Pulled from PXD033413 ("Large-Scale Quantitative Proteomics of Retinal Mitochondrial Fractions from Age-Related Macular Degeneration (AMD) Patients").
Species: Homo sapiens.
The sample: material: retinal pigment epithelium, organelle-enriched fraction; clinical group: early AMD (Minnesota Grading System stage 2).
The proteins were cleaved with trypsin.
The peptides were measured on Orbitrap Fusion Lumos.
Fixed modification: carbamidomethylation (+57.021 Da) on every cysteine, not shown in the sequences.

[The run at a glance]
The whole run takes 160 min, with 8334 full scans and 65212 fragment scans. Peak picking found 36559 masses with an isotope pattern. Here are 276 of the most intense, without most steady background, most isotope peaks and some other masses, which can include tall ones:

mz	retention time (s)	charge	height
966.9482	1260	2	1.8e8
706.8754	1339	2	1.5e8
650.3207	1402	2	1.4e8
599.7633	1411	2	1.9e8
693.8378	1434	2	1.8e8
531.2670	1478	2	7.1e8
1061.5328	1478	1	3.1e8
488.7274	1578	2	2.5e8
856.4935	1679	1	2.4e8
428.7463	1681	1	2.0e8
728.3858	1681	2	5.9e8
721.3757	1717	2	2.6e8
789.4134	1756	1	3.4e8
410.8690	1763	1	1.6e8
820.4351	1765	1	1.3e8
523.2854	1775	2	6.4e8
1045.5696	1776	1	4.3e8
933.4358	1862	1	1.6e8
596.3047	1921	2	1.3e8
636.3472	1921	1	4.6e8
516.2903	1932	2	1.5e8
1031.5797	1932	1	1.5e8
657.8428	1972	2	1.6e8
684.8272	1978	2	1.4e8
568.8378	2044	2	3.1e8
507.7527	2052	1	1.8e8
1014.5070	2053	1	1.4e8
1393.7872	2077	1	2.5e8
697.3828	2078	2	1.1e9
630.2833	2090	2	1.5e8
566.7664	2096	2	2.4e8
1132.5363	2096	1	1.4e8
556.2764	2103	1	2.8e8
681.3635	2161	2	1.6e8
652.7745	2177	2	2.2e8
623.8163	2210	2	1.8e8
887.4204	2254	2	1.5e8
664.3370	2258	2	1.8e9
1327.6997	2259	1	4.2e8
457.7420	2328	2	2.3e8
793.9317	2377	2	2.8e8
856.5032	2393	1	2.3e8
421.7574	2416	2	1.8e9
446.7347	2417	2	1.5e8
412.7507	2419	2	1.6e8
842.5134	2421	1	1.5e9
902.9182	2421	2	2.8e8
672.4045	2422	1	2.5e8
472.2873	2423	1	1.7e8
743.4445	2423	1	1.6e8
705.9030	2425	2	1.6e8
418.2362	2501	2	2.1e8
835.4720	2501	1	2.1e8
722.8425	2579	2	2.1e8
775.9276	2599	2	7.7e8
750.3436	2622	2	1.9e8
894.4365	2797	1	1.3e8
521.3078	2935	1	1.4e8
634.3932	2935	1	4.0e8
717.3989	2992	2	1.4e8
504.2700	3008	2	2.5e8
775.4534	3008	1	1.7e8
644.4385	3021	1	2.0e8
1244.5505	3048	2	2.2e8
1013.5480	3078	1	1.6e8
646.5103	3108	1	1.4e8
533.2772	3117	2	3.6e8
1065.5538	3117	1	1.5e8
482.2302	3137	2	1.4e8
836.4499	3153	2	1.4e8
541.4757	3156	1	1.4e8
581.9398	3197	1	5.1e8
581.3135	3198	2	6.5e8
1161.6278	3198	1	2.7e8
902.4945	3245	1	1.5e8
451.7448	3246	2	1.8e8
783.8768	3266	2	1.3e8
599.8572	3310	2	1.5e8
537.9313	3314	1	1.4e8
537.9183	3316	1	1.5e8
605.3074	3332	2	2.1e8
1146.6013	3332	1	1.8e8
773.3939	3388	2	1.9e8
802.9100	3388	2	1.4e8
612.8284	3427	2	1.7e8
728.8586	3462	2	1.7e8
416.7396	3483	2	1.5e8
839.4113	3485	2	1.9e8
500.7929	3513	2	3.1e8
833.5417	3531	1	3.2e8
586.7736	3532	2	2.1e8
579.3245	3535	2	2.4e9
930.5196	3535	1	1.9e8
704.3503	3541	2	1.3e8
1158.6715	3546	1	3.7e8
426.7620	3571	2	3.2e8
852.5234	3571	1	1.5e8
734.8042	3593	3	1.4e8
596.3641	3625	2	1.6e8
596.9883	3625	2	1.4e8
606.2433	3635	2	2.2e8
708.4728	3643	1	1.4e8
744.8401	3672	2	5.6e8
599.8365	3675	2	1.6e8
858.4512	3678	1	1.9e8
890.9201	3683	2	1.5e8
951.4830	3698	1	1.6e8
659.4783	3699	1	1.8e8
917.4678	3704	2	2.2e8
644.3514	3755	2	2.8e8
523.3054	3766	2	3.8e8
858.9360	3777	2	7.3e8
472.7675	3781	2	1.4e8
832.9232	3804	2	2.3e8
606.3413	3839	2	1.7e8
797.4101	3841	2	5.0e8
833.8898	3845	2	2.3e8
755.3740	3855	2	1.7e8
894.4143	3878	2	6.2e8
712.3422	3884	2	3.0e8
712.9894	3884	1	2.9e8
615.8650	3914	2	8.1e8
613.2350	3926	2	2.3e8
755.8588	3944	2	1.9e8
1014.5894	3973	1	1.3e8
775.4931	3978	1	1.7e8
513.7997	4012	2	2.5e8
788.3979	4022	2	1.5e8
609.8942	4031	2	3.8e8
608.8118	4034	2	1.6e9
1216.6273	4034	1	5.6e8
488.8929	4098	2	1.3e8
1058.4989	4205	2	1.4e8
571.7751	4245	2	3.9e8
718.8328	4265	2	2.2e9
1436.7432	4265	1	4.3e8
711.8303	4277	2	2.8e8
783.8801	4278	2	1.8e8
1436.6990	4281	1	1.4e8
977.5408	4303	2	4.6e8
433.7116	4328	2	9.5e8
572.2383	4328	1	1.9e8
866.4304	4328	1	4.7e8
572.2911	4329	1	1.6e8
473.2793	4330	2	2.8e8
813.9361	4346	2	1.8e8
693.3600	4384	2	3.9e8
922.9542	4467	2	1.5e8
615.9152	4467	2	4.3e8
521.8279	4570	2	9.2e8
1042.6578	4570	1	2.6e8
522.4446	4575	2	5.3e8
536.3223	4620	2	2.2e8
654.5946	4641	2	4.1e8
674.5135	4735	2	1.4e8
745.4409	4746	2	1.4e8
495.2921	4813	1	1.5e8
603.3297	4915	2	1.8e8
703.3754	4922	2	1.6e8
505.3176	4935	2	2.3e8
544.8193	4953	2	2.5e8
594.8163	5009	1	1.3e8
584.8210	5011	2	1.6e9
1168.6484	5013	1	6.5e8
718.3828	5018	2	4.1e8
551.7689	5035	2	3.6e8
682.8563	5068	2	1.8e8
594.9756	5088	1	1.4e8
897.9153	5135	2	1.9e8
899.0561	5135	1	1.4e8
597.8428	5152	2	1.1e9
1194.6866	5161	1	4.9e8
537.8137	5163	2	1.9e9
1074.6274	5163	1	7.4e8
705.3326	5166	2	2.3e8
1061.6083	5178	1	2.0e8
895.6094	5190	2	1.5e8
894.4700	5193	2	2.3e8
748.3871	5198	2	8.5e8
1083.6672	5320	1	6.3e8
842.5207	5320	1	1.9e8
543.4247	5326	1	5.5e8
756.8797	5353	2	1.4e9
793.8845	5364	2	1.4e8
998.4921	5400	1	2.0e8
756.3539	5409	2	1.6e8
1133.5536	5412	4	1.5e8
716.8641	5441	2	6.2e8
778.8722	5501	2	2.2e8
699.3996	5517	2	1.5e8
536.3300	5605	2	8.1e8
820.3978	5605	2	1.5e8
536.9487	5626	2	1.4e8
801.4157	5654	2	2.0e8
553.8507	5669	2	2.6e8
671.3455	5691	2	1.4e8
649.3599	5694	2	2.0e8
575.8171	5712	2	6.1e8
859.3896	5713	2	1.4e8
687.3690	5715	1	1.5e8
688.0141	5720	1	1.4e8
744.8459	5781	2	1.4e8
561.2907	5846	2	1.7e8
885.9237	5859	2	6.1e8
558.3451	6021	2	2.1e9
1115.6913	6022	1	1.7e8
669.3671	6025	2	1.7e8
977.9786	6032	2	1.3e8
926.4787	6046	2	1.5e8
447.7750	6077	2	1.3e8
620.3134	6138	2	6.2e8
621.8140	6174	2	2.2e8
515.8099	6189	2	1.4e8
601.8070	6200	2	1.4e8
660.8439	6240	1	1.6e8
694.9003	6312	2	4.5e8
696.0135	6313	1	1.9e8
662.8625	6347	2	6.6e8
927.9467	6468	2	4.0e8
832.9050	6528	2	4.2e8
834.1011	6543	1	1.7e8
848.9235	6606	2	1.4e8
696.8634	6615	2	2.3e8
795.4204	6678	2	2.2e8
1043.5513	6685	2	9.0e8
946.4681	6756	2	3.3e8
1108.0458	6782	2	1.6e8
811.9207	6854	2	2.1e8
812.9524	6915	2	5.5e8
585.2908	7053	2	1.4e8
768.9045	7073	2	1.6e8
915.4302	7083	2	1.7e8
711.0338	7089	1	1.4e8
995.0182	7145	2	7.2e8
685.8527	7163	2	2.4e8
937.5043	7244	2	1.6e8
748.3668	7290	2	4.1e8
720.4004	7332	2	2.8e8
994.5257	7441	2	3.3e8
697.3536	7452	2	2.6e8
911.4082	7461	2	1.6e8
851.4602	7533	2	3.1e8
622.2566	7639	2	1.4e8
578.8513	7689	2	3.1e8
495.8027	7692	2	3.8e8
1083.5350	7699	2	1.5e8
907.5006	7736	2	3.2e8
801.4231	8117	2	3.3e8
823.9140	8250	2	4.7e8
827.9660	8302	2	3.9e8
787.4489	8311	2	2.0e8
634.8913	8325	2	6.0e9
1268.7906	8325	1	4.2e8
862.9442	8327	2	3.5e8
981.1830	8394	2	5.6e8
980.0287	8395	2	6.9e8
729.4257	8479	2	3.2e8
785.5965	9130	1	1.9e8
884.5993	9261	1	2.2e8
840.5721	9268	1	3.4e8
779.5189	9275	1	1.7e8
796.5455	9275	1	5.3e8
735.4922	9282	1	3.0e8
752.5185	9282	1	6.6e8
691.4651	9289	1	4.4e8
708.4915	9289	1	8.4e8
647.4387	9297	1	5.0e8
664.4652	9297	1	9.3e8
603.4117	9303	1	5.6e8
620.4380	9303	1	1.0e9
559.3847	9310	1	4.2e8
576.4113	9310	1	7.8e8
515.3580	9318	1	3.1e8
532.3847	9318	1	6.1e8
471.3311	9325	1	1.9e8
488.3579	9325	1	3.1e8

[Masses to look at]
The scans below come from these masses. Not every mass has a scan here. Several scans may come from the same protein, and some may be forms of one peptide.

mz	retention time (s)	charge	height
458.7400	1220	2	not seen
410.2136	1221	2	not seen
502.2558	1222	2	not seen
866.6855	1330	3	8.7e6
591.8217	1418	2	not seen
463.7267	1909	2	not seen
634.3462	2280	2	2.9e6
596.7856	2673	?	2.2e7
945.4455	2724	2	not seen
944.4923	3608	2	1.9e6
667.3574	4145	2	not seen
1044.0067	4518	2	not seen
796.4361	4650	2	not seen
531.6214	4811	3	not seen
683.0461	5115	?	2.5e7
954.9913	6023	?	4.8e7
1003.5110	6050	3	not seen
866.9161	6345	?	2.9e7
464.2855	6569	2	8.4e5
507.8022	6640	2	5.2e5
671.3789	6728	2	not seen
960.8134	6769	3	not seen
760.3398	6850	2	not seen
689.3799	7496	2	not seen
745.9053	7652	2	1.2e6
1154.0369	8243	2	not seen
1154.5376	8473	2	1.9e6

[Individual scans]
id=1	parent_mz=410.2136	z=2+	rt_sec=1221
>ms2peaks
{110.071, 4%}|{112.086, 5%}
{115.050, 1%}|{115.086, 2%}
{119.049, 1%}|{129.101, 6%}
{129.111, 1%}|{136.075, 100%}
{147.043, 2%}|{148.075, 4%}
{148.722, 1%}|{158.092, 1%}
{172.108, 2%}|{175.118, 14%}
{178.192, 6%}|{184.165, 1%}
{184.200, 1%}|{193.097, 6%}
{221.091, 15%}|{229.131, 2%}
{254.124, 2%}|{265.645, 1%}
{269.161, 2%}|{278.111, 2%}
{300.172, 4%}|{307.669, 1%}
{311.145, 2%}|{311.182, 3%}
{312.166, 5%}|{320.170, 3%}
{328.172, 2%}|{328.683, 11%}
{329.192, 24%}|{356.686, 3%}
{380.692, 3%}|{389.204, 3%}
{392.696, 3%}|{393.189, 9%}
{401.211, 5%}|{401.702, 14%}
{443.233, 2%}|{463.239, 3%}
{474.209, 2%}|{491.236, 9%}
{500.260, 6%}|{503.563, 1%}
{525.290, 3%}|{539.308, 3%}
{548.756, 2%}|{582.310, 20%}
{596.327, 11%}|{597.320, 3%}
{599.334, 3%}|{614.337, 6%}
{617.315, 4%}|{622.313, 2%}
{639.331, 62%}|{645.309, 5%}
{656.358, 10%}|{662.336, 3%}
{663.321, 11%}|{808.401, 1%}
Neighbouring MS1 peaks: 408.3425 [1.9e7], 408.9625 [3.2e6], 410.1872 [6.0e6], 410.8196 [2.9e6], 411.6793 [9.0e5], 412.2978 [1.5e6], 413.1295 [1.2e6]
Assignments: immonium R-NH3 112.086; int(GG) 115.050; immonium Y 136.075; y(1)-NH3 158.092; y(1) 175.118; a(2) 193.097; b(2) 221.091; b(3) 278.111; y(6)^2 300.172; y(3)-H2O 311.182; y(3)-NH3 312.166; y(7)-NH3^2 320.170; int(GGGR) 328.172; y(7)^2 328.683; y(3) 329.192; parent-H2O^2 401.211; parent-NH3^2 401.702; a(5) 463.239; b(5)-NH3 474.209; b(5) 491.236; y(5)-NH3 525.290; y(6)-NH3 582.310; y(6) 599.334; a(7) 617.315; y(7)-NH3 639.331; b(7) 645.309; y(7) 656.358
Ranked matches:
1) YGGGRPGR (prob. 0.95)
From: Small ribosomal subunit protein uS4 (RPS9, P46781)

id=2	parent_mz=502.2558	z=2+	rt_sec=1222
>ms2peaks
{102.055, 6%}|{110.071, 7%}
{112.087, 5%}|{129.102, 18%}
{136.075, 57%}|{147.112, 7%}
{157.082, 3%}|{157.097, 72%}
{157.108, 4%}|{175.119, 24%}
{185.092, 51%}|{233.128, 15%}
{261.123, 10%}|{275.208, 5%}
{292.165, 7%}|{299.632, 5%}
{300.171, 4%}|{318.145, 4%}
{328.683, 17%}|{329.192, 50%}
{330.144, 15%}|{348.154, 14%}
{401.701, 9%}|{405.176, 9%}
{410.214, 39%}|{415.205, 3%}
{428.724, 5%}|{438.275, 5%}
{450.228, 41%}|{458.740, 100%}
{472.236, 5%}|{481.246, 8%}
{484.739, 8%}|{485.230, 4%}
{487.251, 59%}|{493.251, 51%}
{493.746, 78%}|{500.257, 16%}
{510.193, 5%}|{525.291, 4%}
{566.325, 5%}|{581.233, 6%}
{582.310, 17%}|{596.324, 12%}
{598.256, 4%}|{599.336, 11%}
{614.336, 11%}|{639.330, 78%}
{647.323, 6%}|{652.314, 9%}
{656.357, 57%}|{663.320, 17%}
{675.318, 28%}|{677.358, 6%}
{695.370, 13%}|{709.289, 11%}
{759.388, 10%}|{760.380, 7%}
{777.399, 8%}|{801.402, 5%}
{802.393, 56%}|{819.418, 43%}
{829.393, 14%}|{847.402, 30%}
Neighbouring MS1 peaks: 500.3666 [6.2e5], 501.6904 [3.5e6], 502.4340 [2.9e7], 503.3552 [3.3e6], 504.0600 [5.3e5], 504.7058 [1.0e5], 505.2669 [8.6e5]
Compared with scan 1, this peptide measures about 184.08 Da heavier. The peaks in common include that scan's y(1), y(3), y(6), y(6)^2, y(7) and y(7)^2. Shifted by that mass: that scan's b(2) to 405.176 (b(4) here), b(5) to 675.318 (b(7) here), b(7) to 829.393 (b(9) here).
Assignments: immonium R-NH3 112.087; immonium Y 136.075; a(2) 157.097; y(1)-H2O 157.108; y(1) 175.119; b(2) 185.092; int(PY-CO) 233.128; int(PY) 261.123; y(6)^2 300.171; int(PYG) 318.145; y(7)^2 328.683; y(3) 329.192; b(3)-H2O 330.144; b(3) 348.154; y(8)-NH3^2 401.701; b(4) 405.176; y(8)^2 410.214; y(9)-NH3^2 450.228; y(9)^2 458.740; parent-H2O^2 493.251; parent-NH3^2 493.746; y(5)-NH3 525.291; y(6)-NH3 582.310; y(6) 599.336; y(7)-NH3 639.330; a(7) 647.323; y(7) 656.357; b(7) 675.318; a(9) 801.402; y(8)-NH3 802.393; y(8) 819.418; b(9) 829.393
Ranked matches:
1) SPYGGGRPGR (prob. 0.99)
From: Small ribosomal subunit protein uS4 (RPS9, P46781)
Probable co-eluting peptide: AQHEDQVEQYKK (3+), giving y(1) 147.112; y(2) 275.208; y(4) 566.325; b(5) 581.233; y(5) 695.370; b(6) 709.289

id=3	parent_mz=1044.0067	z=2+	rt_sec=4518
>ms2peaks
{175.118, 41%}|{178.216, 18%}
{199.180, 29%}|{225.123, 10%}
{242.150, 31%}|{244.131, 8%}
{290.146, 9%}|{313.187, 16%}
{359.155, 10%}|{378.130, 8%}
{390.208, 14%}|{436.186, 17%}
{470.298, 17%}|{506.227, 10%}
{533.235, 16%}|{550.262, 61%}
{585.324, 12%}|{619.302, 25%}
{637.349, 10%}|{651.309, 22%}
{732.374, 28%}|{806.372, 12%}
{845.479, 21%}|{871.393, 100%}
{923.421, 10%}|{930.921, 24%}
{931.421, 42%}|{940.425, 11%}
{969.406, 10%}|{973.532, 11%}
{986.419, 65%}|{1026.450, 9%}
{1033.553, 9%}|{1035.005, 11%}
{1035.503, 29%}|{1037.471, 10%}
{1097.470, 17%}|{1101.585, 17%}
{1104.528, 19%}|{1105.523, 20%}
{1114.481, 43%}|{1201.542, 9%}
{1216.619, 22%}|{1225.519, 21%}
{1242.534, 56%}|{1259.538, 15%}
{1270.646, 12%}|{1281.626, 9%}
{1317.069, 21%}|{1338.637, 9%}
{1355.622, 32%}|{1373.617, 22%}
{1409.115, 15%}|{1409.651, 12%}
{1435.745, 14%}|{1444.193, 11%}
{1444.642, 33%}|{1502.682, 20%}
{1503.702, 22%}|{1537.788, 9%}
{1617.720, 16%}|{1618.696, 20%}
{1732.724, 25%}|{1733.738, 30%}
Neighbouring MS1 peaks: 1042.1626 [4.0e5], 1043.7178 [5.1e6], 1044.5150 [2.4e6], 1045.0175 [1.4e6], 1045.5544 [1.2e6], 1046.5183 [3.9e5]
Assignments: y(1) 175.118; a(2) 199.180; int(LQ) 242.150; int(KD) 244.131; y(2) 290.146; int(KDD) 359.155; int(DDF) 378.130; y(3)-NH3 436.186; b(4) 470.298; int(KDDF) 506.227; y(4)-NH3 533.235; y(4) 550.262; b(5) 585.324; y(5) 651.309; b(7) 845.479; y(7) 871.393; y(15)^2 930.921; y(15)^2 13C 931.421; y(8)-NH3 969.406; b(8) 973.532; y(8) 986.419; parent-H2O^2 1035.005; parent-NH3^2 1035.503; b(9) 1101.585; y(9) 1114.481; b(10) 1216.619; y(10)-NH3 1225.519; y(10) 1242.534; y(11) 1355.622; y(12) 1502.682; y(13) 1617.720; y(14) 1732.724; y(14) 13C 1733.738
Ranked matches:
1) LIKDDFLQQN[Deamidated]GYTPYDR (prob. 0.99)
From: V-type proton ATPase catalytic subunit A (ATP6V1A, P38606)

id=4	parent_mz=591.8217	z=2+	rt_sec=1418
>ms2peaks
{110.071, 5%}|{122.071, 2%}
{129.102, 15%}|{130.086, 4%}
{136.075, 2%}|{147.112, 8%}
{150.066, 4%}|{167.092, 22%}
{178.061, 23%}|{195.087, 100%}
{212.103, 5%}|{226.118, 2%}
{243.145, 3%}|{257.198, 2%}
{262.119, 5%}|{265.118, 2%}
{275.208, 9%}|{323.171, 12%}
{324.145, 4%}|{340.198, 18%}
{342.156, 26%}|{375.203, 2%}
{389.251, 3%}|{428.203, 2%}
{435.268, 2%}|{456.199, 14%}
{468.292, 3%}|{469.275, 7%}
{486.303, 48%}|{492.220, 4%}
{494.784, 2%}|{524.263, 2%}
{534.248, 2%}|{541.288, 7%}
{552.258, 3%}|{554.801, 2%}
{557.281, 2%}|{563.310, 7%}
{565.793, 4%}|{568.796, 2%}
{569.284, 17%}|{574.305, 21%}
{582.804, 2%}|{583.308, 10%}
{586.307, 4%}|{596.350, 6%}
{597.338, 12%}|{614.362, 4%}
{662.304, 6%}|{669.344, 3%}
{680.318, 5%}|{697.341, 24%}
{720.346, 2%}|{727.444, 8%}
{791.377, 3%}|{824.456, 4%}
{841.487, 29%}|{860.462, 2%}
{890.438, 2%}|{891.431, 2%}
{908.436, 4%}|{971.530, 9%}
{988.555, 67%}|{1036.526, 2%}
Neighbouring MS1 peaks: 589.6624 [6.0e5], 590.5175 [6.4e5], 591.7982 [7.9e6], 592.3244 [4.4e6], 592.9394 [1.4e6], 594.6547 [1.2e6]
Assignments: immonium H 110.071; y(1)-H2O 129.102; y(1)-NH3 130.086; y(1) 147.112; a(2) 167.092; b(2) 195.087; int(PN) 212.103; int(QP) 226.118; int(NK) 243.145; y(2)-H2O 257.198; int(FN) 262.119; y(2) 275.208; b(3)-H2O 324.145; int(PNK) 340.198; b(3) 342.156; int(FNI) 375.203; y(3) 389.251; a(4) 428.203; b(4) 456.199; y(4)-H2O 468.292; y(4)-NH3 469.275; y(4) 486.303; y(8)^2 494.784; a(5) 541.288; b(5)-NH3 552.258; y(9)-NH3^2 554.801; y(9)^2 563.310; b(5) 569.284; parent-NH3^2 583.308; y(5)-NH3 597.338; y(5) 614.362; a(6) 669.344; b(6)-NH3 680.318; b(6) 697.341; y(6) 727.444; y(7)-NH3 824.456; y(7) 841.487; b(8) 908.436; y(8)-NH3 971.530; y(8) 988.555; b(9) 1036.526
Ranked matches:
1) GHFNIQPNKK (prob. 0.99)
From: NADH-cytochrome b5 reductase 1 (CYB5R1, Q9UHQ9)

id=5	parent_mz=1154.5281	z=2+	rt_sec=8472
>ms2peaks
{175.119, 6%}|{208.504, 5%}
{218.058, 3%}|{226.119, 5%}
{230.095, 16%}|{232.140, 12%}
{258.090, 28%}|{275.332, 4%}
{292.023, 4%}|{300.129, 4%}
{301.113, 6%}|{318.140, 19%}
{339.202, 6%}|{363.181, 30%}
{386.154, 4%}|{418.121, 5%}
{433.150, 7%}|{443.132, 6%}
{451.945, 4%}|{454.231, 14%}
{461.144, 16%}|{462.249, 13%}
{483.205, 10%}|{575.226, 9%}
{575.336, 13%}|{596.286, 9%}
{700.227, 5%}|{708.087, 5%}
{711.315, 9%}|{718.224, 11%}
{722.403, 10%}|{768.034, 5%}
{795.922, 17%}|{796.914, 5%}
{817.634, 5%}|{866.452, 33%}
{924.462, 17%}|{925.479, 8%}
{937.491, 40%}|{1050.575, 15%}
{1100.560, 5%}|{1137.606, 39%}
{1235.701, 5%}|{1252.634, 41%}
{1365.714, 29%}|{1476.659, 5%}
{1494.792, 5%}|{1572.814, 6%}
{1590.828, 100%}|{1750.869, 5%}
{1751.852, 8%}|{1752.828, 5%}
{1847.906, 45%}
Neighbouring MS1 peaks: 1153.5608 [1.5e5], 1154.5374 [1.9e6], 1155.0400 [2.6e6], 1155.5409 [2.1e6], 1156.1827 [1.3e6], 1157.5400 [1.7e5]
Assignments: y(1) 175.119; int(GC) 218.058; int(PQ) 226.119; int(CP-CO) 230.095; y(2) 232.140; int(CP) 258.090; b(4) 301.113; int(PQL) 339.202; y(3) 363.181; int(CPC) 418.121; a(5) 433.150; b(5)-H2O 443.132; int(PQLD) 454.231; b(5) 461.144; y(4) 462.249; int(PCPQ) 483.205; y(5) 575.336; int(PCPQL) 596.286; b(7)-H2O 700.227; int(PCPQLD) 711.315; b(7) 718.224; y(6) 722.403; y(15)^2 795.922; y(8) 866.452; y(17)^2 924.462; y(9) 937.491; y(10) 1050.575; y(11) 1137.606; y(12) 1252.634; y(13) 1365.714; y(15)-H2O 1572.814; y(15) 1590.828; y(16) 1750.869; y(17) 1847.906
Ranked matches:
1) N[Deamidated]GAGCPCPQLDSLAGSFLVMGR (prob. 0.98)
From: Secreted frizzled-related protein 5 (SFRP5, Q5T4F7)

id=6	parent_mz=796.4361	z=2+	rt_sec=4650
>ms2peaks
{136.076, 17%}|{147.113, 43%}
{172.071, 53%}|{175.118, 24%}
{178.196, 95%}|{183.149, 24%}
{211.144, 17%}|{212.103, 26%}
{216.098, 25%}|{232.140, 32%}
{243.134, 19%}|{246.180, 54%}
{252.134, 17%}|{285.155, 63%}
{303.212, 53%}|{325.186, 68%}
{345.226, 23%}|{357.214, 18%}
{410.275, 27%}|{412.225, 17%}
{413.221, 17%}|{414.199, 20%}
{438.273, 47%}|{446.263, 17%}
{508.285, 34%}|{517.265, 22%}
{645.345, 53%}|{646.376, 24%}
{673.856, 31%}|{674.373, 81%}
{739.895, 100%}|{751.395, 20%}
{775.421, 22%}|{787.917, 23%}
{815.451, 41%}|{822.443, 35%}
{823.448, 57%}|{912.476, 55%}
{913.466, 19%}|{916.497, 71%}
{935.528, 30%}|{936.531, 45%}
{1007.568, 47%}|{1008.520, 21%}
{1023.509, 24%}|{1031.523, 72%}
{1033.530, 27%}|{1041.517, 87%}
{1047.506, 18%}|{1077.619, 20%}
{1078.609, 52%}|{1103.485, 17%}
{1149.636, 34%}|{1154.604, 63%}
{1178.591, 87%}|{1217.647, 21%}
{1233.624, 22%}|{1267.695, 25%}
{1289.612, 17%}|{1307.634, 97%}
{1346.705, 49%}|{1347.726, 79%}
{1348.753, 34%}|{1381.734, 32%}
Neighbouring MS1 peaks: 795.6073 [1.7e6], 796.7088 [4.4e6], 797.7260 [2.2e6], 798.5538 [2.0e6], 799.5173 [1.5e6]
Assignments: y(1) 147.113; a(2) 183.149; b(2) 211.144; y(2) 246.180; b(3) 325.186; y(3)-H2O 357.214; a(4) 410.275; b(4) 438.273; y(4) 446.263; b(9)^2 517.265; y(6) 646.376; b(12)^2 673.856; y(13)^2 739.895; y(7) 775.421; parent-NH3^2 787.917; y(8) 912.476; y(9)-H2O 1023.509; b(9) 1033.530; y(9) 1041.517; y(10) 1154.604; b(11) 1217.647; y(11) 1267.695; b(12) 1346.705; y(12) 1381.734
Ranked matches:
1) LPNLLEHESLAEVK (prob. 0.99)
From: Secreted frizzled-related protein 5 (SFRP5, Q5T4F7)

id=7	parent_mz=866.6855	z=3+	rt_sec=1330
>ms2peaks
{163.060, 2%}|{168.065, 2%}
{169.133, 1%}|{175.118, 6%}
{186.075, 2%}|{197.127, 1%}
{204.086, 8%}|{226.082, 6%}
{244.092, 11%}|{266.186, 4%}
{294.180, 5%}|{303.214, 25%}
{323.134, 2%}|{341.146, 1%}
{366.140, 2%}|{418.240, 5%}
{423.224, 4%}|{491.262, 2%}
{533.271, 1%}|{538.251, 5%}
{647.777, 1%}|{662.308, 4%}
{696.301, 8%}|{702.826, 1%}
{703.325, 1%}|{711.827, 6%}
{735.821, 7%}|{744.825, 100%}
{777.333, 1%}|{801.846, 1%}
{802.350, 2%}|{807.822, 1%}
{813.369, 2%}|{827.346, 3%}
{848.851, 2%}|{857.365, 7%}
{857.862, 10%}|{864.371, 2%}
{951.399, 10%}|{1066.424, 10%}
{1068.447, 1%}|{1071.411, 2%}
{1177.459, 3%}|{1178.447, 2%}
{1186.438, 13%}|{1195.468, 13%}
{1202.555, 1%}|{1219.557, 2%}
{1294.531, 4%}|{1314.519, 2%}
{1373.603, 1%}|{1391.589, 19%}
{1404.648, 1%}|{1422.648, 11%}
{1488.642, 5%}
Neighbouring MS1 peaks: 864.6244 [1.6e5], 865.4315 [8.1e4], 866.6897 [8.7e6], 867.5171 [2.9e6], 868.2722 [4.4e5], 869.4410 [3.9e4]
Assignments: no ion series assigned
Ranked matches: unassigned
Some peaks fit a peptide that may have been co-isolated: ENPPVEDSSDEDDKR (2+), giving y(1) 175.118; b(2) 244.092; y(2) 303.214; b(3) 341.146; y(3) 418.240; y(4) 533.271; y(5) 662.308; y(6) 777.333; y(7) 864.371; y(8) 951.399; y(9) 1066.424; y(10) 1195.468; y(11) 1294.531; y(12) 1391.589; y(13) 1488.642

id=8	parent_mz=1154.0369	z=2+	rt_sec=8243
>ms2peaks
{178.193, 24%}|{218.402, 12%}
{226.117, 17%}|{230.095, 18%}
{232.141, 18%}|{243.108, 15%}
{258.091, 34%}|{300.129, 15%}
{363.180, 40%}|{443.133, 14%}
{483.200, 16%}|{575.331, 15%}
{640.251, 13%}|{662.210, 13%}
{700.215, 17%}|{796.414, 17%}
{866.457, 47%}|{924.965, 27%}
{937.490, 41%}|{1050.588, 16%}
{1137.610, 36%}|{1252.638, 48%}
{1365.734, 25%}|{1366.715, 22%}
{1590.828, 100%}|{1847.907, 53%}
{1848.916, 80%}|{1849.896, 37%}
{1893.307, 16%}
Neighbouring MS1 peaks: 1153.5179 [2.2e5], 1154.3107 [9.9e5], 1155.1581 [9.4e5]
Against scan 5, this peptide measures about 0.98 Da lighter. The peaks in common include that scan's y(8), y(9), y(10), y(11), y(12), y(13), y(15) and y(17). Moved by the same mass: scan 5's b(4) to 300.129.
Assignments: int(PQ) 226.117; int(CP-CO) 230.095; y(2) 232.141; b(3) 243.108; int(CP) 258.091; b(4) 300.129; y(3) 363.180; b(5)-NH3 443.133; int(PCPQ) 483.200; y(5) 575.331; b(7)-NH3 700.215; y(8) 866.457; y(9) 937.490; y(10) 1050.588; y(11) 1137.610; y(12) 1252.638; y(13) 1365.734; y(15) 1590.828; y(17) 1847.907; y(17) 13C 1848.916
Ranked matches:
1) NGAGCPCPQLDSLAGSFLVMGR (prob. 0.99)
From: Secreted frizzled-related protein 5 (SFRP5, Q5T4F7)

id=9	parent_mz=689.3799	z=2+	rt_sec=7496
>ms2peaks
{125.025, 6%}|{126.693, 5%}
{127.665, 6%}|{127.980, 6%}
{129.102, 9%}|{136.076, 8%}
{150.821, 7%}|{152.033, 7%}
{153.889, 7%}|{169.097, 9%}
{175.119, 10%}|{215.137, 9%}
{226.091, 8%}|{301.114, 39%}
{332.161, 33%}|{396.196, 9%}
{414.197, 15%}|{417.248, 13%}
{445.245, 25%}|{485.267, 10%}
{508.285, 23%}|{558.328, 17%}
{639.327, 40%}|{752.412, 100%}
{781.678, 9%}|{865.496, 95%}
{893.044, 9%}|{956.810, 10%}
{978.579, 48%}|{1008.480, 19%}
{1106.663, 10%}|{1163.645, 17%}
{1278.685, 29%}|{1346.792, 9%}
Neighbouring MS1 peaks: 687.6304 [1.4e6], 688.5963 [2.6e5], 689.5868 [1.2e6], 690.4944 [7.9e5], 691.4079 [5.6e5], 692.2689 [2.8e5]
Assignments: immonium Y 136.076; y(1) 175.119; int(DGQ) 301.114; int(DGQL) 414.197; y(4) 508.285; y(5) 639.327; y(6) 752.412; y(7) 865.496; y(8) 978.579; y(11) 1278.685
Ranked matches:
1) VDGQLLLMAVYR (prob. 0.99)
From: Secreted frizzled-related protein 5 (SFRP5, Q5T4F7)

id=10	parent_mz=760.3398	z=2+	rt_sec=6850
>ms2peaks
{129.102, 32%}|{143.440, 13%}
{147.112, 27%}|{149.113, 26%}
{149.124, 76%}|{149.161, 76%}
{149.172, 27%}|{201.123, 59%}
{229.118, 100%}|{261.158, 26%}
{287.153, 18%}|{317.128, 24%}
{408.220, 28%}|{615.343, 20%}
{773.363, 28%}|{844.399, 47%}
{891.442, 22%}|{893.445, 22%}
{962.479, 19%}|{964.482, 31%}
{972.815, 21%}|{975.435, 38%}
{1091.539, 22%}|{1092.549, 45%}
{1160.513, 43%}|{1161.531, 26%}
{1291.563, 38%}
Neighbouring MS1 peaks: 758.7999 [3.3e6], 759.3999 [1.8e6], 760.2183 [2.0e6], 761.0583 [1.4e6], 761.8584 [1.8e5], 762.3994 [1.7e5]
Assignments: y(1)-H2O 129.102; y(1) 147.112; a(2) 201.123; b(2) 229.118; y(2) 261.158; int(MGQ) 317.128; y(3) 408.220; y(6) 773.363; y(7) 844.399; y(8) 975.435; y(10) 1160.513; y(11) 1291.563
Ranked matches:
1) VEMGQMASMFFNK (prob. 0.99)
From: Transmembrane protein 104 (TMEM104, Q8NE00)

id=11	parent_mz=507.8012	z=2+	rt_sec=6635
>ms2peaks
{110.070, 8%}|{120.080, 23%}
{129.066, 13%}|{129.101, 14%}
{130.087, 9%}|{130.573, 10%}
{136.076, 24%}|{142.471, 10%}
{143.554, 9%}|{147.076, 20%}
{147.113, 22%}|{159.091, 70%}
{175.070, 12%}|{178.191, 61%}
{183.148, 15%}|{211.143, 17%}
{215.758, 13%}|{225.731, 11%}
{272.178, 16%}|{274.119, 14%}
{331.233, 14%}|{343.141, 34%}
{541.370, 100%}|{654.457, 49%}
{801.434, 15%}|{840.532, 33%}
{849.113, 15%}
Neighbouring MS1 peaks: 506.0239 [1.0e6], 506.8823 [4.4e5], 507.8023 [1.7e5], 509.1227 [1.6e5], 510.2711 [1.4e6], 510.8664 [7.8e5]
Assignments: y(1)-H2O 129.101; y(1)-NH3 130.087; a(2) 147.076; y(1) 147.113; immonium W 159.091; b(2) 175.070; int(LP-CO) 183.148; int(LP) 211.143; int(SW) 274.119; y(3) 331.233; b(3)-H2O 343.141; y(5) 541.370; y(6) 654.457; y(7) 840.532
Ranked matches:
1) SSWLPLLAK (prob. 0.99)
From: Secreted frizzled-related protein 5 (SFRP5, Q5T4F7)

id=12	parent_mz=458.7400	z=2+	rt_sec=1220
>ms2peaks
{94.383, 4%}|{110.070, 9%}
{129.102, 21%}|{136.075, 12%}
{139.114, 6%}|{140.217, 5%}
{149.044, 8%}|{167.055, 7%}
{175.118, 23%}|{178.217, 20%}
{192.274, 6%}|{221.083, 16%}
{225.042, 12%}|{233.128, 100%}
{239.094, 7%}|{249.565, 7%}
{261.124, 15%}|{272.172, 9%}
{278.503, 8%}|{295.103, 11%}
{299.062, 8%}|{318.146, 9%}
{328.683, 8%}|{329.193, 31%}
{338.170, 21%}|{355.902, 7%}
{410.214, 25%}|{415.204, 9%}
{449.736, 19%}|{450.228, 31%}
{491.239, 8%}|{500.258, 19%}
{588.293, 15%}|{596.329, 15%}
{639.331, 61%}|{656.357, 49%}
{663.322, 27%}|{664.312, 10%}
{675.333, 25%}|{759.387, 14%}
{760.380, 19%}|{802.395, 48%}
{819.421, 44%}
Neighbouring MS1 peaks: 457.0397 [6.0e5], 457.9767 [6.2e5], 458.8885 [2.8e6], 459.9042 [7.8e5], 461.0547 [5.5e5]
Against scan 2, the neutral mass is about 87.03 Da lighter. Shared peaks include scan 2's y(1), y(3), y(7), y(7)^2, y(8) and y(8)^2. Moved by the same mass: scan 2's b(3) to 261.124 (b(2) here), b(4) to 318.146 (b(3) here), b(7) to 588.293 (b(6) here).
Assignments: immonium Y 136.075; y(1) 175.118; a(2) 233.128; b(2) 261.124; b(3) 318.146; y(7)^2 328.683; y(3) 329.193; y(8)^2 410.214; parent-H2O^2 449.736; parent-NH3^2 450.228; b(6) 588.293; y(7)-NH3 639.331; y(7) 656.357; y(8)-NH3 802.395; y(8) 819.421
Ranked matches:
1) PYGGGRPGR (prob. 0.98)
From: Small ribosomal subunit protein uS4 (RPS9, P46781)

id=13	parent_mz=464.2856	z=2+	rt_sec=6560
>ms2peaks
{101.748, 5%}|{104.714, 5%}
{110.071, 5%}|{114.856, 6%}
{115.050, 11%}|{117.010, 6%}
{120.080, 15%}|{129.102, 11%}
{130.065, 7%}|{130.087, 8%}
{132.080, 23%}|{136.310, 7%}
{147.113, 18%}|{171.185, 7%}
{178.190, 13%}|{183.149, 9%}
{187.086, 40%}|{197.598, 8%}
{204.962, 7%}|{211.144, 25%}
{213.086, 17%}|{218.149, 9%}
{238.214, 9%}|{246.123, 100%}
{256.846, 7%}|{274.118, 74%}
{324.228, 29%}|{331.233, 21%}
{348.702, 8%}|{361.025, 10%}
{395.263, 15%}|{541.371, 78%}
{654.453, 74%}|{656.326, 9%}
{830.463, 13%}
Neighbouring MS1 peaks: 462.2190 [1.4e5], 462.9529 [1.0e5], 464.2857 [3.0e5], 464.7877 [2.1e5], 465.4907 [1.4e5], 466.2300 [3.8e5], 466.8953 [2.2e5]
Compared with scan 11, this peptide measures about 87.03 Da lighter. Shared peaks include that scan's y(1), y(3), y(5) and y(6).
Assignments: y(1)-H2O 129.102; y(1)-NH3 130.087; y(1) 147.113; int(LP-CO) 183.149; int(LP) 211.144; y(2) 218.149; a(2) 246.123; b(2) 274.118; int(LPL) 324.228; y(3) 331.233; int(PLLA) 395.263; y(5) 541.371; y(6) 654.453
Ranked matches:
1) SWLPLLAK (prob. 0.99)
From: Secreted frizzled-related protein 5 (SFRP5, Q5T4F7)

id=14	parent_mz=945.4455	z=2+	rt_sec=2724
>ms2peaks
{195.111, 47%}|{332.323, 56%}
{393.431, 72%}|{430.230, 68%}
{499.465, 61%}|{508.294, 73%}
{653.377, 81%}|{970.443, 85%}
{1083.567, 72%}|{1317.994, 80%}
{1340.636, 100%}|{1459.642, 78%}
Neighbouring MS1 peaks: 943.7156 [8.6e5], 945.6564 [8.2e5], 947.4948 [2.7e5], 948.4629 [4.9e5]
Assignments: y(5) 653.377; y(8) 970.443; y(11) 1340.636
Ranked matches:
1) KEYEQELSDDLHVER (prob. 0.60)
From: Large ribosomal subunit protein mL55 (MRPL55, Q7Z7F7), if the peptide is right

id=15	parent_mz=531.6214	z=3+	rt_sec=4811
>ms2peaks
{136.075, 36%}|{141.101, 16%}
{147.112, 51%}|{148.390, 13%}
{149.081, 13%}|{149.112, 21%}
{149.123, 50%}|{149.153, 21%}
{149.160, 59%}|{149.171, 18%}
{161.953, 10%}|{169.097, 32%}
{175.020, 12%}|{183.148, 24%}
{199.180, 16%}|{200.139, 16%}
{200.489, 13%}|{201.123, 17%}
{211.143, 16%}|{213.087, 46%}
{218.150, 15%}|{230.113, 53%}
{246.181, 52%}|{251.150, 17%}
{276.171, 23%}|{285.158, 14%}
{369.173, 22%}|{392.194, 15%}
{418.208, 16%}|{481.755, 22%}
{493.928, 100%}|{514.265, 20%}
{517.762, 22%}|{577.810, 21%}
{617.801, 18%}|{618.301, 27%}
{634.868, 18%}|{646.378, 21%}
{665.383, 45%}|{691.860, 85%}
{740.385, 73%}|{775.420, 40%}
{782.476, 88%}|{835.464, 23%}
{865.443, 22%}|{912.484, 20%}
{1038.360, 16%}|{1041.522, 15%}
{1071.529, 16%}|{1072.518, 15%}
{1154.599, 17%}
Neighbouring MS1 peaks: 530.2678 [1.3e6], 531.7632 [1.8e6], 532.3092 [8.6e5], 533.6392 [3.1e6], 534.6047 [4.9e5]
Relative to scan 6, the neutral mass is about 0.98 Da heavier. The peaks in common include that scan's b(2), y(1), y(2), y(6), y(7), y(8), y(9) and y(10). Moved by the same mass, divided by the ion's charge: scan 6's b(9)^2 to 517.762, y(13)^2 to 740.385.
Assignments: y(1) 147.112; a(2) 183.148; b(2) 211.143; y(2) 246.181; y(13)^3 493.928; b(9)^2 517.762; y(10)^2 577.810; y(6) 646.378; y(12)^2 691.860; y(13)^2 740.385; y(7) 775.420; y(8) 912.484; y(9) 1041.522; y(10) 1154.599
Ranked matches:
1) LPN[Deamidated]LLEHESLAEVK (prob. 0.95)
From: Secreted frizzled-related protein 5 (SFRP5, Q5T4F7)

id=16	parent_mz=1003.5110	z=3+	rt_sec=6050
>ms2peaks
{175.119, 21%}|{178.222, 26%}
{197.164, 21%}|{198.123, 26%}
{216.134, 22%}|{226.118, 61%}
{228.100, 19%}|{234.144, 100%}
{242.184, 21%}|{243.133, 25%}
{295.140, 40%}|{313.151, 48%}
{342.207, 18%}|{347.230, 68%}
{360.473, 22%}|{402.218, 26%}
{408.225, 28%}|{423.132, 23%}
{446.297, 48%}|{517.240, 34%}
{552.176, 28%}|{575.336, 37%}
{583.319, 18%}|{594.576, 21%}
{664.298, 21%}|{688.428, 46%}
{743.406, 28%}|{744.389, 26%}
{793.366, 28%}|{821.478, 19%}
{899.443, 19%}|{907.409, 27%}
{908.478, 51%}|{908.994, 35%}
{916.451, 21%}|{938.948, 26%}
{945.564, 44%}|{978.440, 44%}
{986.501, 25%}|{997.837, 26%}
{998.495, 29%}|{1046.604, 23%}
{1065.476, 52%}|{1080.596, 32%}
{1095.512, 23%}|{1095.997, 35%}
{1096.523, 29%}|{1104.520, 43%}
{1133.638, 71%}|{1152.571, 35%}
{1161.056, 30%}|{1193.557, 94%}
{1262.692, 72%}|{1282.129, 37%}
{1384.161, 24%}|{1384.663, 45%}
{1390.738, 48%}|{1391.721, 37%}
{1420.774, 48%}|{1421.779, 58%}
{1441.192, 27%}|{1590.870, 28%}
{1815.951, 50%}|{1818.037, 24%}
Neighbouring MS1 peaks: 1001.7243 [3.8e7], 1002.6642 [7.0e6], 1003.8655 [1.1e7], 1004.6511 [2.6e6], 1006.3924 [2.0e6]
Assignments: int(PQ-CO) 198.123; y(2)-H2O 216.134; int(PQ) 226.118; y(2) 234.144; b(2) 242.184; int(IE) 243.133; int(PQS-H2O) 295.140; int(PQS) 313.151; y(3) 347.230; b(3) 402.218; int(CDF) 423.132; y(4) 446.297; b(4) 517.240; int(CDFE) 552.176; y(5) 575.336; y(6) 688.428; y(14)-H2O^2 743.406; b(6) 793.366; b(7) 907.409; y(17)^2 908.478; y(9) 945.564; b(8) 978.440; parent-NH3^3 997.837; y(10) 1046.604; b(9) 1065.476; b(20)-H2O^2 1095.512; b(20)-NH3^2 1095.997; b(20)^2 1104.520; y(11) 1133.638; b(21)^2 1161.056; b(10) 1193.557; y(12) 1262.692; b(23)^2 1282.129; y(25)^2 1384.161; y(25)^2 13C 1384.663; y(13) 1390.738; y(15) 1590.870; y(17) 1815.951
Ranked matches:
1) KICDFENASKPQSIQESTGSIIEVLSK (prob. 0.99)
From: Peroxisomal multifunctional enzyme type 2 (HSD17B4, P51659)

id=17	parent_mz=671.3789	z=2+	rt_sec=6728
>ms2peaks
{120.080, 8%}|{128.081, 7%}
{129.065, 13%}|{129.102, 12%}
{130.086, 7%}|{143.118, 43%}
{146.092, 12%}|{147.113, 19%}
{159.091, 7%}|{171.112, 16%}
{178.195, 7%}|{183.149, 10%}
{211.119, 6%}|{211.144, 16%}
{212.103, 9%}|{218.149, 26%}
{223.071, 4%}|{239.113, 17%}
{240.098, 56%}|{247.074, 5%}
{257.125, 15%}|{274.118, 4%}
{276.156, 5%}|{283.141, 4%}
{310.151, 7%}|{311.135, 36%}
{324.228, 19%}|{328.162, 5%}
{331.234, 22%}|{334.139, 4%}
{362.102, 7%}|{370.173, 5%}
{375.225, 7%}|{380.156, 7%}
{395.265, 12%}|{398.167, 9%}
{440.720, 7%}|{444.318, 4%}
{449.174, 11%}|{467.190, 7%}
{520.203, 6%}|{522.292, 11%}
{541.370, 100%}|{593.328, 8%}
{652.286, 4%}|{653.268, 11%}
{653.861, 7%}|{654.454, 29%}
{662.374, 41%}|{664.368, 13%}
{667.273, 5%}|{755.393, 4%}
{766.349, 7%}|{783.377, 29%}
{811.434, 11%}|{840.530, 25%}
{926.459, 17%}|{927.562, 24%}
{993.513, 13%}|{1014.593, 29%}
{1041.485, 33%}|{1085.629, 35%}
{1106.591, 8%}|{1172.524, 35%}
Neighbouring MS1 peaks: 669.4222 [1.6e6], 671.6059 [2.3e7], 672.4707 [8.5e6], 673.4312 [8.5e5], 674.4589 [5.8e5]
Relative to scan 11, the neutral mass is about 327.16 Da heavier. The peaks in common include that scan's y(1), y(3), y(5), y(6) and y(7).
Assignments: y(1)-H2O 129.102; y(1)-NH3 130.086; y(1) 147.113; immonium W 159.091; int(LP-CO) 183.149; int(LP) 211.144; y(2) 218.149; b(2)-H2O 239.113; b(2)-NH3 240.098; b(2) 257.125; int(SW) 274.118; b(3)-H2O 310.151; b(3)-NH3 311.135; int(LPL) 324.228; b(3) 328.162; y(3) 331.234; int(PLLA) 395.265; b(4)-NH3 398.167; y(4) 444.318; y(5) 541.370; y(6) 654.454; parent-H2O^2 662.374; b(7)-H2O 783.377; y(7) 840.530; y(8) 927.562; b(9)-H2O 993.513; y(9) 1014.593; y(10) 1085.629; b(10)-H2O 1106.591
Ranked matches:
1) QQASSWLPLLAK (prob. 0.99)
From: Secreted frizzled-related protein 5 (SFRP5, Q5T4F7)
Probable co-eluting peptide: AVMDDFAAFVEK (2+), giving b(2) 171.112; y(2) 276.156; y(3) 375.225; y(4) 522.292; y(5) 593.328; y(6) 664.368; y(7) 811.434; y(8) 926.459; y(9) 1041.485; y(10) 1172.524

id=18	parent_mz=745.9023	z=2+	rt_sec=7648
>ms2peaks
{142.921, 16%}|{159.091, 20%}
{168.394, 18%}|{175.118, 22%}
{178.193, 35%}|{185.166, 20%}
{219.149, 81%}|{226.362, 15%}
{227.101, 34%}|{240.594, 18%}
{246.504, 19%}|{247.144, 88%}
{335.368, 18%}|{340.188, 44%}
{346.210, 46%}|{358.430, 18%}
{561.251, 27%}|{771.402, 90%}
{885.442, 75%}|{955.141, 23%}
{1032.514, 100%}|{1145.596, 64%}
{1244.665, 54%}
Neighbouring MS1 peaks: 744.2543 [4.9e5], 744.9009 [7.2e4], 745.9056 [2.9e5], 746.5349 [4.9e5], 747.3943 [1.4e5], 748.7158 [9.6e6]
Assignments: y(1) 175.118; a(2) 219.149; b(2) 247.144; int(PLE) 340.188; b(3) 346.210; y(6) 771.402; y(7) 885.442; y(8) 1032.514; y(9) 1145.596; y(10) 1244.665
Ranked matches:
1) FVVLFNPLEQER (prob. 0.99)
From: Alpha-mannosidase 2x (MAN2A2, P49641)

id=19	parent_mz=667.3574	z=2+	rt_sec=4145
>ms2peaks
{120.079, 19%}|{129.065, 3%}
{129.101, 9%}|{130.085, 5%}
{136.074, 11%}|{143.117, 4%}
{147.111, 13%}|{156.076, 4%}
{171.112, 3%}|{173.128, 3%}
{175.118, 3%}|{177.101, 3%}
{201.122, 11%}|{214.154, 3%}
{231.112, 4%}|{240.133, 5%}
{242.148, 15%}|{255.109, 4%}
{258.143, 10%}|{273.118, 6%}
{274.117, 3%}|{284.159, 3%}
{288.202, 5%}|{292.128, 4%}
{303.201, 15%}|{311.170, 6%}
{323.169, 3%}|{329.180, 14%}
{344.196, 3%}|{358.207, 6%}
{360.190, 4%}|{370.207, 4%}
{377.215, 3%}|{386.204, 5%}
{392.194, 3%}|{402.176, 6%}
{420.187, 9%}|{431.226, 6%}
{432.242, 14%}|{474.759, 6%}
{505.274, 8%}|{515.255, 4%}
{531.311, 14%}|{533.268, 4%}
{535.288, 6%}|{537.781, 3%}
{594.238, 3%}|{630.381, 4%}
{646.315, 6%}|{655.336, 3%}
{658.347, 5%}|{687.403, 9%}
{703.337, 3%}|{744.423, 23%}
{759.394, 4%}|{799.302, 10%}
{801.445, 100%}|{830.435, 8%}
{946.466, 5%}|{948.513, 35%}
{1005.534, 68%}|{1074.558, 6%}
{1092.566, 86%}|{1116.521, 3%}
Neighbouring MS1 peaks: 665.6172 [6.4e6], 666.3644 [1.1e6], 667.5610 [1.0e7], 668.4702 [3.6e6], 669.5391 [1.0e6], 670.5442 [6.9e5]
Assignments: immonium F 120.079; b(2) 129.065; y(1)-H2O 129.101; y(1)-NH3 130.085; int(GI-CO) 143.117; y(1) 147.111; int(GI) 171.112; int(IS-CO) 173.128; int(IS) 201.122; a(3) 214.154; int(GIS-H2O) 240.133; b(3) 242.148; int(GIS) 258.143; int(SGF-H2O) 274.117; int(SGF) 292.128; y(3) 303.201; b(4)-H2O 311.170; b(4) 329.180; a(5) 358.207; b(5) 386.204; y(4) 432.242; y(10)^2 474.759; a(6) 505.274; b(6)-H2O 515.255; y(5) 531.311; b(6) 533.268; y(12)-H2O^2 537.781; y(6) 630.381; parent-H2O^2 658.347; y(7) 687.403; y(8) 744.423; y(9) 801.445; y(10) 948.513; y(11) 1005.534; y(12)-H2O 1074.558; y(12) 1092.566
Ranked matches:
1) AGISGFGGGVVEGVK (prob. 0.99)
From: Transmembrane and coiled-coil domains protein 2 (TMCC2, O75069)

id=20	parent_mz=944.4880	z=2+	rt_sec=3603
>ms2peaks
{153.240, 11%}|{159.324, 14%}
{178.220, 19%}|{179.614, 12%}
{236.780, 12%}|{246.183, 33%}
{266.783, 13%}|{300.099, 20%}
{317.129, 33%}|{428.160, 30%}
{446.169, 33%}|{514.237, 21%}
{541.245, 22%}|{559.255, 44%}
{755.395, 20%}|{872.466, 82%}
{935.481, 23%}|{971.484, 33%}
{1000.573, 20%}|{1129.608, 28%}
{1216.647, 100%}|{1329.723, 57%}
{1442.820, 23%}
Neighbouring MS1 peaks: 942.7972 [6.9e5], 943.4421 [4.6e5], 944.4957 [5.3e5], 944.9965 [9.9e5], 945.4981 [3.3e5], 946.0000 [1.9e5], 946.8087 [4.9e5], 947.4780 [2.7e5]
Assignments: y(2) 246.183; b(3)-H2O 300.099; int(GMQ) 317.129; b(4)-H2O 428.160; b(4) 446.169; b(5)-H2O 541.245; b(5) 559.255; y(8) 872.466; parent-H2O^2 935.481; y(9) 1000.573; y(10) 1129.608; y(11) 1216.647; y(12) 1329.723; y(13) 1442.820
Ranked matches:
1) EGMQLISEKPETEAVVK (prob. 0.90)
From: Spectrin beta chain, non-erythrocytic 1 (SPTBN1, Q01082)

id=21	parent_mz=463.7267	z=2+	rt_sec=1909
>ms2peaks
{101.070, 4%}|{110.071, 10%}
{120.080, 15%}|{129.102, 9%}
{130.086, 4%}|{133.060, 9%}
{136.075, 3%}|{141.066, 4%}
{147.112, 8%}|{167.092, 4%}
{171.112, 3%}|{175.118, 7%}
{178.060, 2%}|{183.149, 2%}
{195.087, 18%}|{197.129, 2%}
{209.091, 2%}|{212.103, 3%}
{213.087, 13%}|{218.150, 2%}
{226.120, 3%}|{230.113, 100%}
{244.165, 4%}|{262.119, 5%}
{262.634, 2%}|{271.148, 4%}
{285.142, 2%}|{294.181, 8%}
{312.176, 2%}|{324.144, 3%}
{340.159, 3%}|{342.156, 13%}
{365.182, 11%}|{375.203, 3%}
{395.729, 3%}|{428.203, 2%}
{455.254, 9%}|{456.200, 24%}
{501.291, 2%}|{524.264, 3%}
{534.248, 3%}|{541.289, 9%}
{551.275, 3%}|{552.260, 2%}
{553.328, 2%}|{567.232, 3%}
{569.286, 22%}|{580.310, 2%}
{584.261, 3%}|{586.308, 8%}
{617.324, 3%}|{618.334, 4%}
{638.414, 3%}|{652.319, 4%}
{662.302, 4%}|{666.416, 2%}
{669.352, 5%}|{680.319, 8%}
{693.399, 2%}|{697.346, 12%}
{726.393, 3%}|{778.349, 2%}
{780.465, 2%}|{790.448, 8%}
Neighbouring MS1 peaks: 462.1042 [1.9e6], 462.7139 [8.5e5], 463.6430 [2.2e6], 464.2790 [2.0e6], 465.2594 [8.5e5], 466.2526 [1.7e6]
Relative to scan 4, the neutral mass is about 256.19 Da lighter. The peaks in common include scan 4's b(2), b(3), b(4), b(5) and b(6). Moved by the same mass: scan 4's y(3) to 133.060 (y(1) here), y(4) to 230.113 (y(2) here).
Assignments: immonium Q 101.070; immonium H 110.071; immonium F 120.080; y(1) 133.060; a(2) 167.092; b(2) 195.087; y(2)-H2O 212.103; y(2)-NH3 213.087; int(QP) 226.120; y(2) 230.113; int(FN) 262.119; b(5)^2 285.142; b(3)-H2O 324.144; y(3)-H2O 340.159; b(3) 342.156; int(FNI) 375.203; a(4) 428.203; b(4) 456.200; a(5) 541.289; b(5)-H2O 551.275; b(5)-NH3 552.260; b(5) 569.286; b(6)-NH3 680.319; b(6) 697.346
Ranked matches:
1) GHFNIQPN (prob. 0.99)
From: NADH-cytochrome b5 reductase 1 (CYB5R1, Q9UHQ9)

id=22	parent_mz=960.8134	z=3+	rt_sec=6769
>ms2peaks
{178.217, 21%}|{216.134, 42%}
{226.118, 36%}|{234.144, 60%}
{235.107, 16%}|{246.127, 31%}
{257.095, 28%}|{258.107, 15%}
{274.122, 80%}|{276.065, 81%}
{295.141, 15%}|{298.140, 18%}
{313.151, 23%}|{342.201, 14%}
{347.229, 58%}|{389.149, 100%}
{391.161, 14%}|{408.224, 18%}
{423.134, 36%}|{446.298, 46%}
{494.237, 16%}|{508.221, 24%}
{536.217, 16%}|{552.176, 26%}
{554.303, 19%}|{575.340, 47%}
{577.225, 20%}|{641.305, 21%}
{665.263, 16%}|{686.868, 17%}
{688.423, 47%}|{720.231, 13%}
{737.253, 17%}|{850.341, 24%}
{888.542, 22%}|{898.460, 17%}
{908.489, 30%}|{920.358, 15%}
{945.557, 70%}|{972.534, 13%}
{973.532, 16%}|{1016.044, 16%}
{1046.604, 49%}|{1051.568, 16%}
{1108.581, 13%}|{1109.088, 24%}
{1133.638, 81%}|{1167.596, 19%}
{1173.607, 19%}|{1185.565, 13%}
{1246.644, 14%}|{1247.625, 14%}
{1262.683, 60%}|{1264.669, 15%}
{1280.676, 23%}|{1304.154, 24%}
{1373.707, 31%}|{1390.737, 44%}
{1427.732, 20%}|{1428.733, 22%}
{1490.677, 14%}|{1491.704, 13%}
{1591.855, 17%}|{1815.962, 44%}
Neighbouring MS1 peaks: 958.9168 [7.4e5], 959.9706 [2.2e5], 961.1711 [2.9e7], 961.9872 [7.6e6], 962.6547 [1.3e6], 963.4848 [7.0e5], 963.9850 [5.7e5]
Relative to scan 16, the neutral mass is about 128.09 Da lighter. Recurring here: that scan's y(6), y(9), y(10), y(11), y(12), y(13), y(17) and y(17)^2. Moved by the same mass: scan 16's b(3) to 274.122 (b(2) here), b(4) to 389.149 (b(3) here), b(6) to 665.263 (b(5) here), b(8) to 850.341 (b(7) here).
Assignments: y(2)-H2O 216.134; int(PQ) 226.118; y(2) 234.144; a(2) 246.127; int(QE) 258.107; b(2) 274.122; int(CD) 276.065; int(PQS-H2O) 295.141; int(PQS) 313.151; int(IEV) 342.201; y(3) 347.229; b(3) 389.149; int(FEN) 391.161; int(CDF) 423.134; y(4) 446.298; a(4) 508.221; b(4) 536.217; int(CDFE) 552.176; y(5) 575.340; b(5) 665.263; y(13)-H2O^2 686.868; y(6) 688.423; b(7) 850.341; y(8) 888.542; y(17)^2 908.489; b(8)-NH3 920.358; y(9) 945.557; y(18)^2 972.534; y(19)^2 1016.044; y(10) 1046.604; y(20)^2 1051.568; y(21)^2 1108.581; y(21)^2 13C 1109.088; y(11) 1133.638; y(23)^2 1246.644; y(12) 1262.683; y(24)^2 1304.154; y(13)-NH3 1373.707; y(13) 1390.737; b(13) 1490.677; y(17) 1815.962
Ranked matches:
1) ICDFENASKPQSIQESTGSIIEVLSK (prob. 0.99)
From: Peroxisomal multifunctional enzyme type 2 (HSD17B4, P51659)
Probable co-eluting peptide: LNEHFLNTTDFLDTIK (2+), giving b(4) 494.237; b(5) 641.305; y(11) 1280.676; y(12) 1427.732

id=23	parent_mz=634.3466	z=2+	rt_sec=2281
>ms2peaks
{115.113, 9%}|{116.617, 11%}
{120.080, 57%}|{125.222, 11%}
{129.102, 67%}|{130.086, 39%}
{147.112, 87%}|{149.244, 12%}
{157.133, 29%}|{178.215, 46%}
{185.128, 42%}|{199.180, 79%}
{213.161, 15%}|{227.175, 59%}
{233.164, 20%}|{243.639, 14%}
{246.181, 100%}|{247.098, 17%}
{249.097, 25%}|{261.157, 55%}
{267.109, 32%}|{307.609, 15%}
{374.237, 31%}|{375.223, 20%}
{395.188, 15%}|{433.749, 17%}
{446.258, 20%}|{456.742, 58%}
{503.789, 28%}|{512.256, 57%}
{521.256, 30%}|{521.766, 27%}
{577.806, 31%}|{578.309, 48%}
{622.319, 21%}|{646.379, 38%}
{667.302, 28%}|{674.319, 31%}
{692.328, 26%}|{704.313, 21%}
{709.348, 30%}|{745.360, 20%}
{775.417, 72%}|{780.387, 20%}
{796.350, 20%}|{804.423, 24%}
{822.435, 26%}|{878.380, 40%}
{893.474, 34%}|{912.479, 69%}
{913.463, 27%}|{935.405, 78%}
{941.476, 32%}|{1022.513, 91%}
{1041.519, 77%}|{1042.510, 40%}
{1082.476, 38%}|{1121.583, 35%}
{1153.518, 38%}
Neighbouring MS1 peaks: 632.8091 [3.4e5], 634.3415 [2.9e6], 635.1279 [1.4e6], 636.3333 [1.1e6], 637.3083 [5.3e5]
Relative to scan 6, this peptide measures about 324.18 Da lighter. Shared peaks include scan 6's y(1), y(2), y(4), y(6), y(7), y(8) and y(9). Moved by the same mass, divided by the ion's charge: that scan's b(9) to 709.348 (b(6) here), b(11) to 893.474 (b(8) here), b(12) to 1022.513 (b(9) here), y(13)^2 to 577.806 (y(10)^2 here).
Assignments: y(1)-H2O 129.102; y(1)-NH3 130.086; y(1) 147.112; int(LA-CO) 157.133; int(LA) 185.128; a(2) 199.180; b(2) 227.175; y(2) 246.181; int(EH-H2O) 249.097; int(EH) 267.109; y(3) 375.223; y(4) 446.258; y(8)^2 456.742; y(9)-H2O^2 512.256; y(10)^2 577.806; b(5) 622.319; y(6) 646.379; b(6) 709.348; y(7) 775.417; b(7)-H2O 804.423; b(7) 822.435; b(8) 893.474; y(8) 912.479; b(9) 1022.513; y(9) 1041.519; b(10) 1121.583
Ranked matches:
1) LLEHESLAEVK (prob. 0.99)
From: Secreted frizzled-related protein 5 (SFRP5, Q5T4F7)

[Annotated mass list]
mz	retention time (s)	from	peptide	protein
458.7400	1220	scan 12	PYGGGRPGR	RPS9
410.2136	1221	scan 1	YGGGRPGR	RPS9
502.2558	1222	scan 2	SPYGGGRPGR	RPS9
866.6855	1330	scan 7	unknown	-
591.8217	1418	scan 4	GHFNIQPNKK	CYB5R1
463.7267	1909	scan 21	GHFNIQPN	CYB5R1
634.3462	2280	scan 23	LLEHESLAEVK	SFRP5
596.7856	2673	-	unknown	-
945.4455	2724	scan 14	KEYEQELSDDLHVER (uncertain)	MRPL55, if the peptide is right
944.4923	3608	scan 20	EGMQLISEKPETEAVVK	SPTBN1
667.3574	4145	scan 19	AGISGFGGGVVEGVK	TMCC2
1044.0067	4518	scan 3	LIKDDFLQQN[Deamidated]GYTPYDR	ATP6V1A
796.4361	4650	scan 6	LPNLLEHESLAEVK	SFRP5
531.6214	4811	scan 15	LPN[Deamidated]LLEHESLAEVK	SFRP5
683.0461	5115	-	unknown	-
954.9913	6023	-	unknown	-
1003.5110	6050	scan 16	KICDFENASKPQSIQESTGSIIEVLSK	HSD17B4
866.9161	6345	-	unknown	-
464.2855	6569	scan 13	SWLPLLAK	SFRP5
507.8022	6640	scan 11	SSWLPLLAK	SFRP5
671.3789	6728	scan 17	QQASSWLPLLAK	SFRP5
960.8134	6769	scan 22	ICDFENASKPQSIQESTGSIIEVLSK	HSD17B4
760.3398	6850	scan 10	VEMGQMASMFFNK	TMEM104
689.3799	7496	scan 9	VDGQLLLMAVYR	SFRP5
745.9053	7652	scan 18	FVVLFNPLEQER	MAN2A2
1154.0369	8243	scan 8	NGAGCPCPQLDSLAGSFLVMGR	SFRP5
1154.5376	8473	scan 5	N[Deamidated]GAGCPCPQLDSLAGSFLVMGR	SFRP5

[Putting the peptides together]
- Scans 1, 2 and 12: 3 peptides of Small ribosomal subunit protein uS4 (RPS9, P46781). These scans cover residues 163-172 of its 194 residues.
- Scans 4 and 21: 2 peptides of NADH-cytochrome b5 reductase 1 (CYB5R1, Q9UHQ9). These scans cover residues 159-168 of its 305 residues.
- Scans 5, 6, 8, 9, 11, 13, 15, 17 and 23: 7 peptides of Secreted frizzled-related protein 5 (SFRP5, Q5T4F7). These scans cover residues 73-98, 249-270 and 272-283 of its 317 residues.
- Scans 16 and 22: 2 peptides of Peroxisomal multifunctional enzyme type 2 (HSD17B4, P51659). These scans cover residues 275-301 of its 736 residues.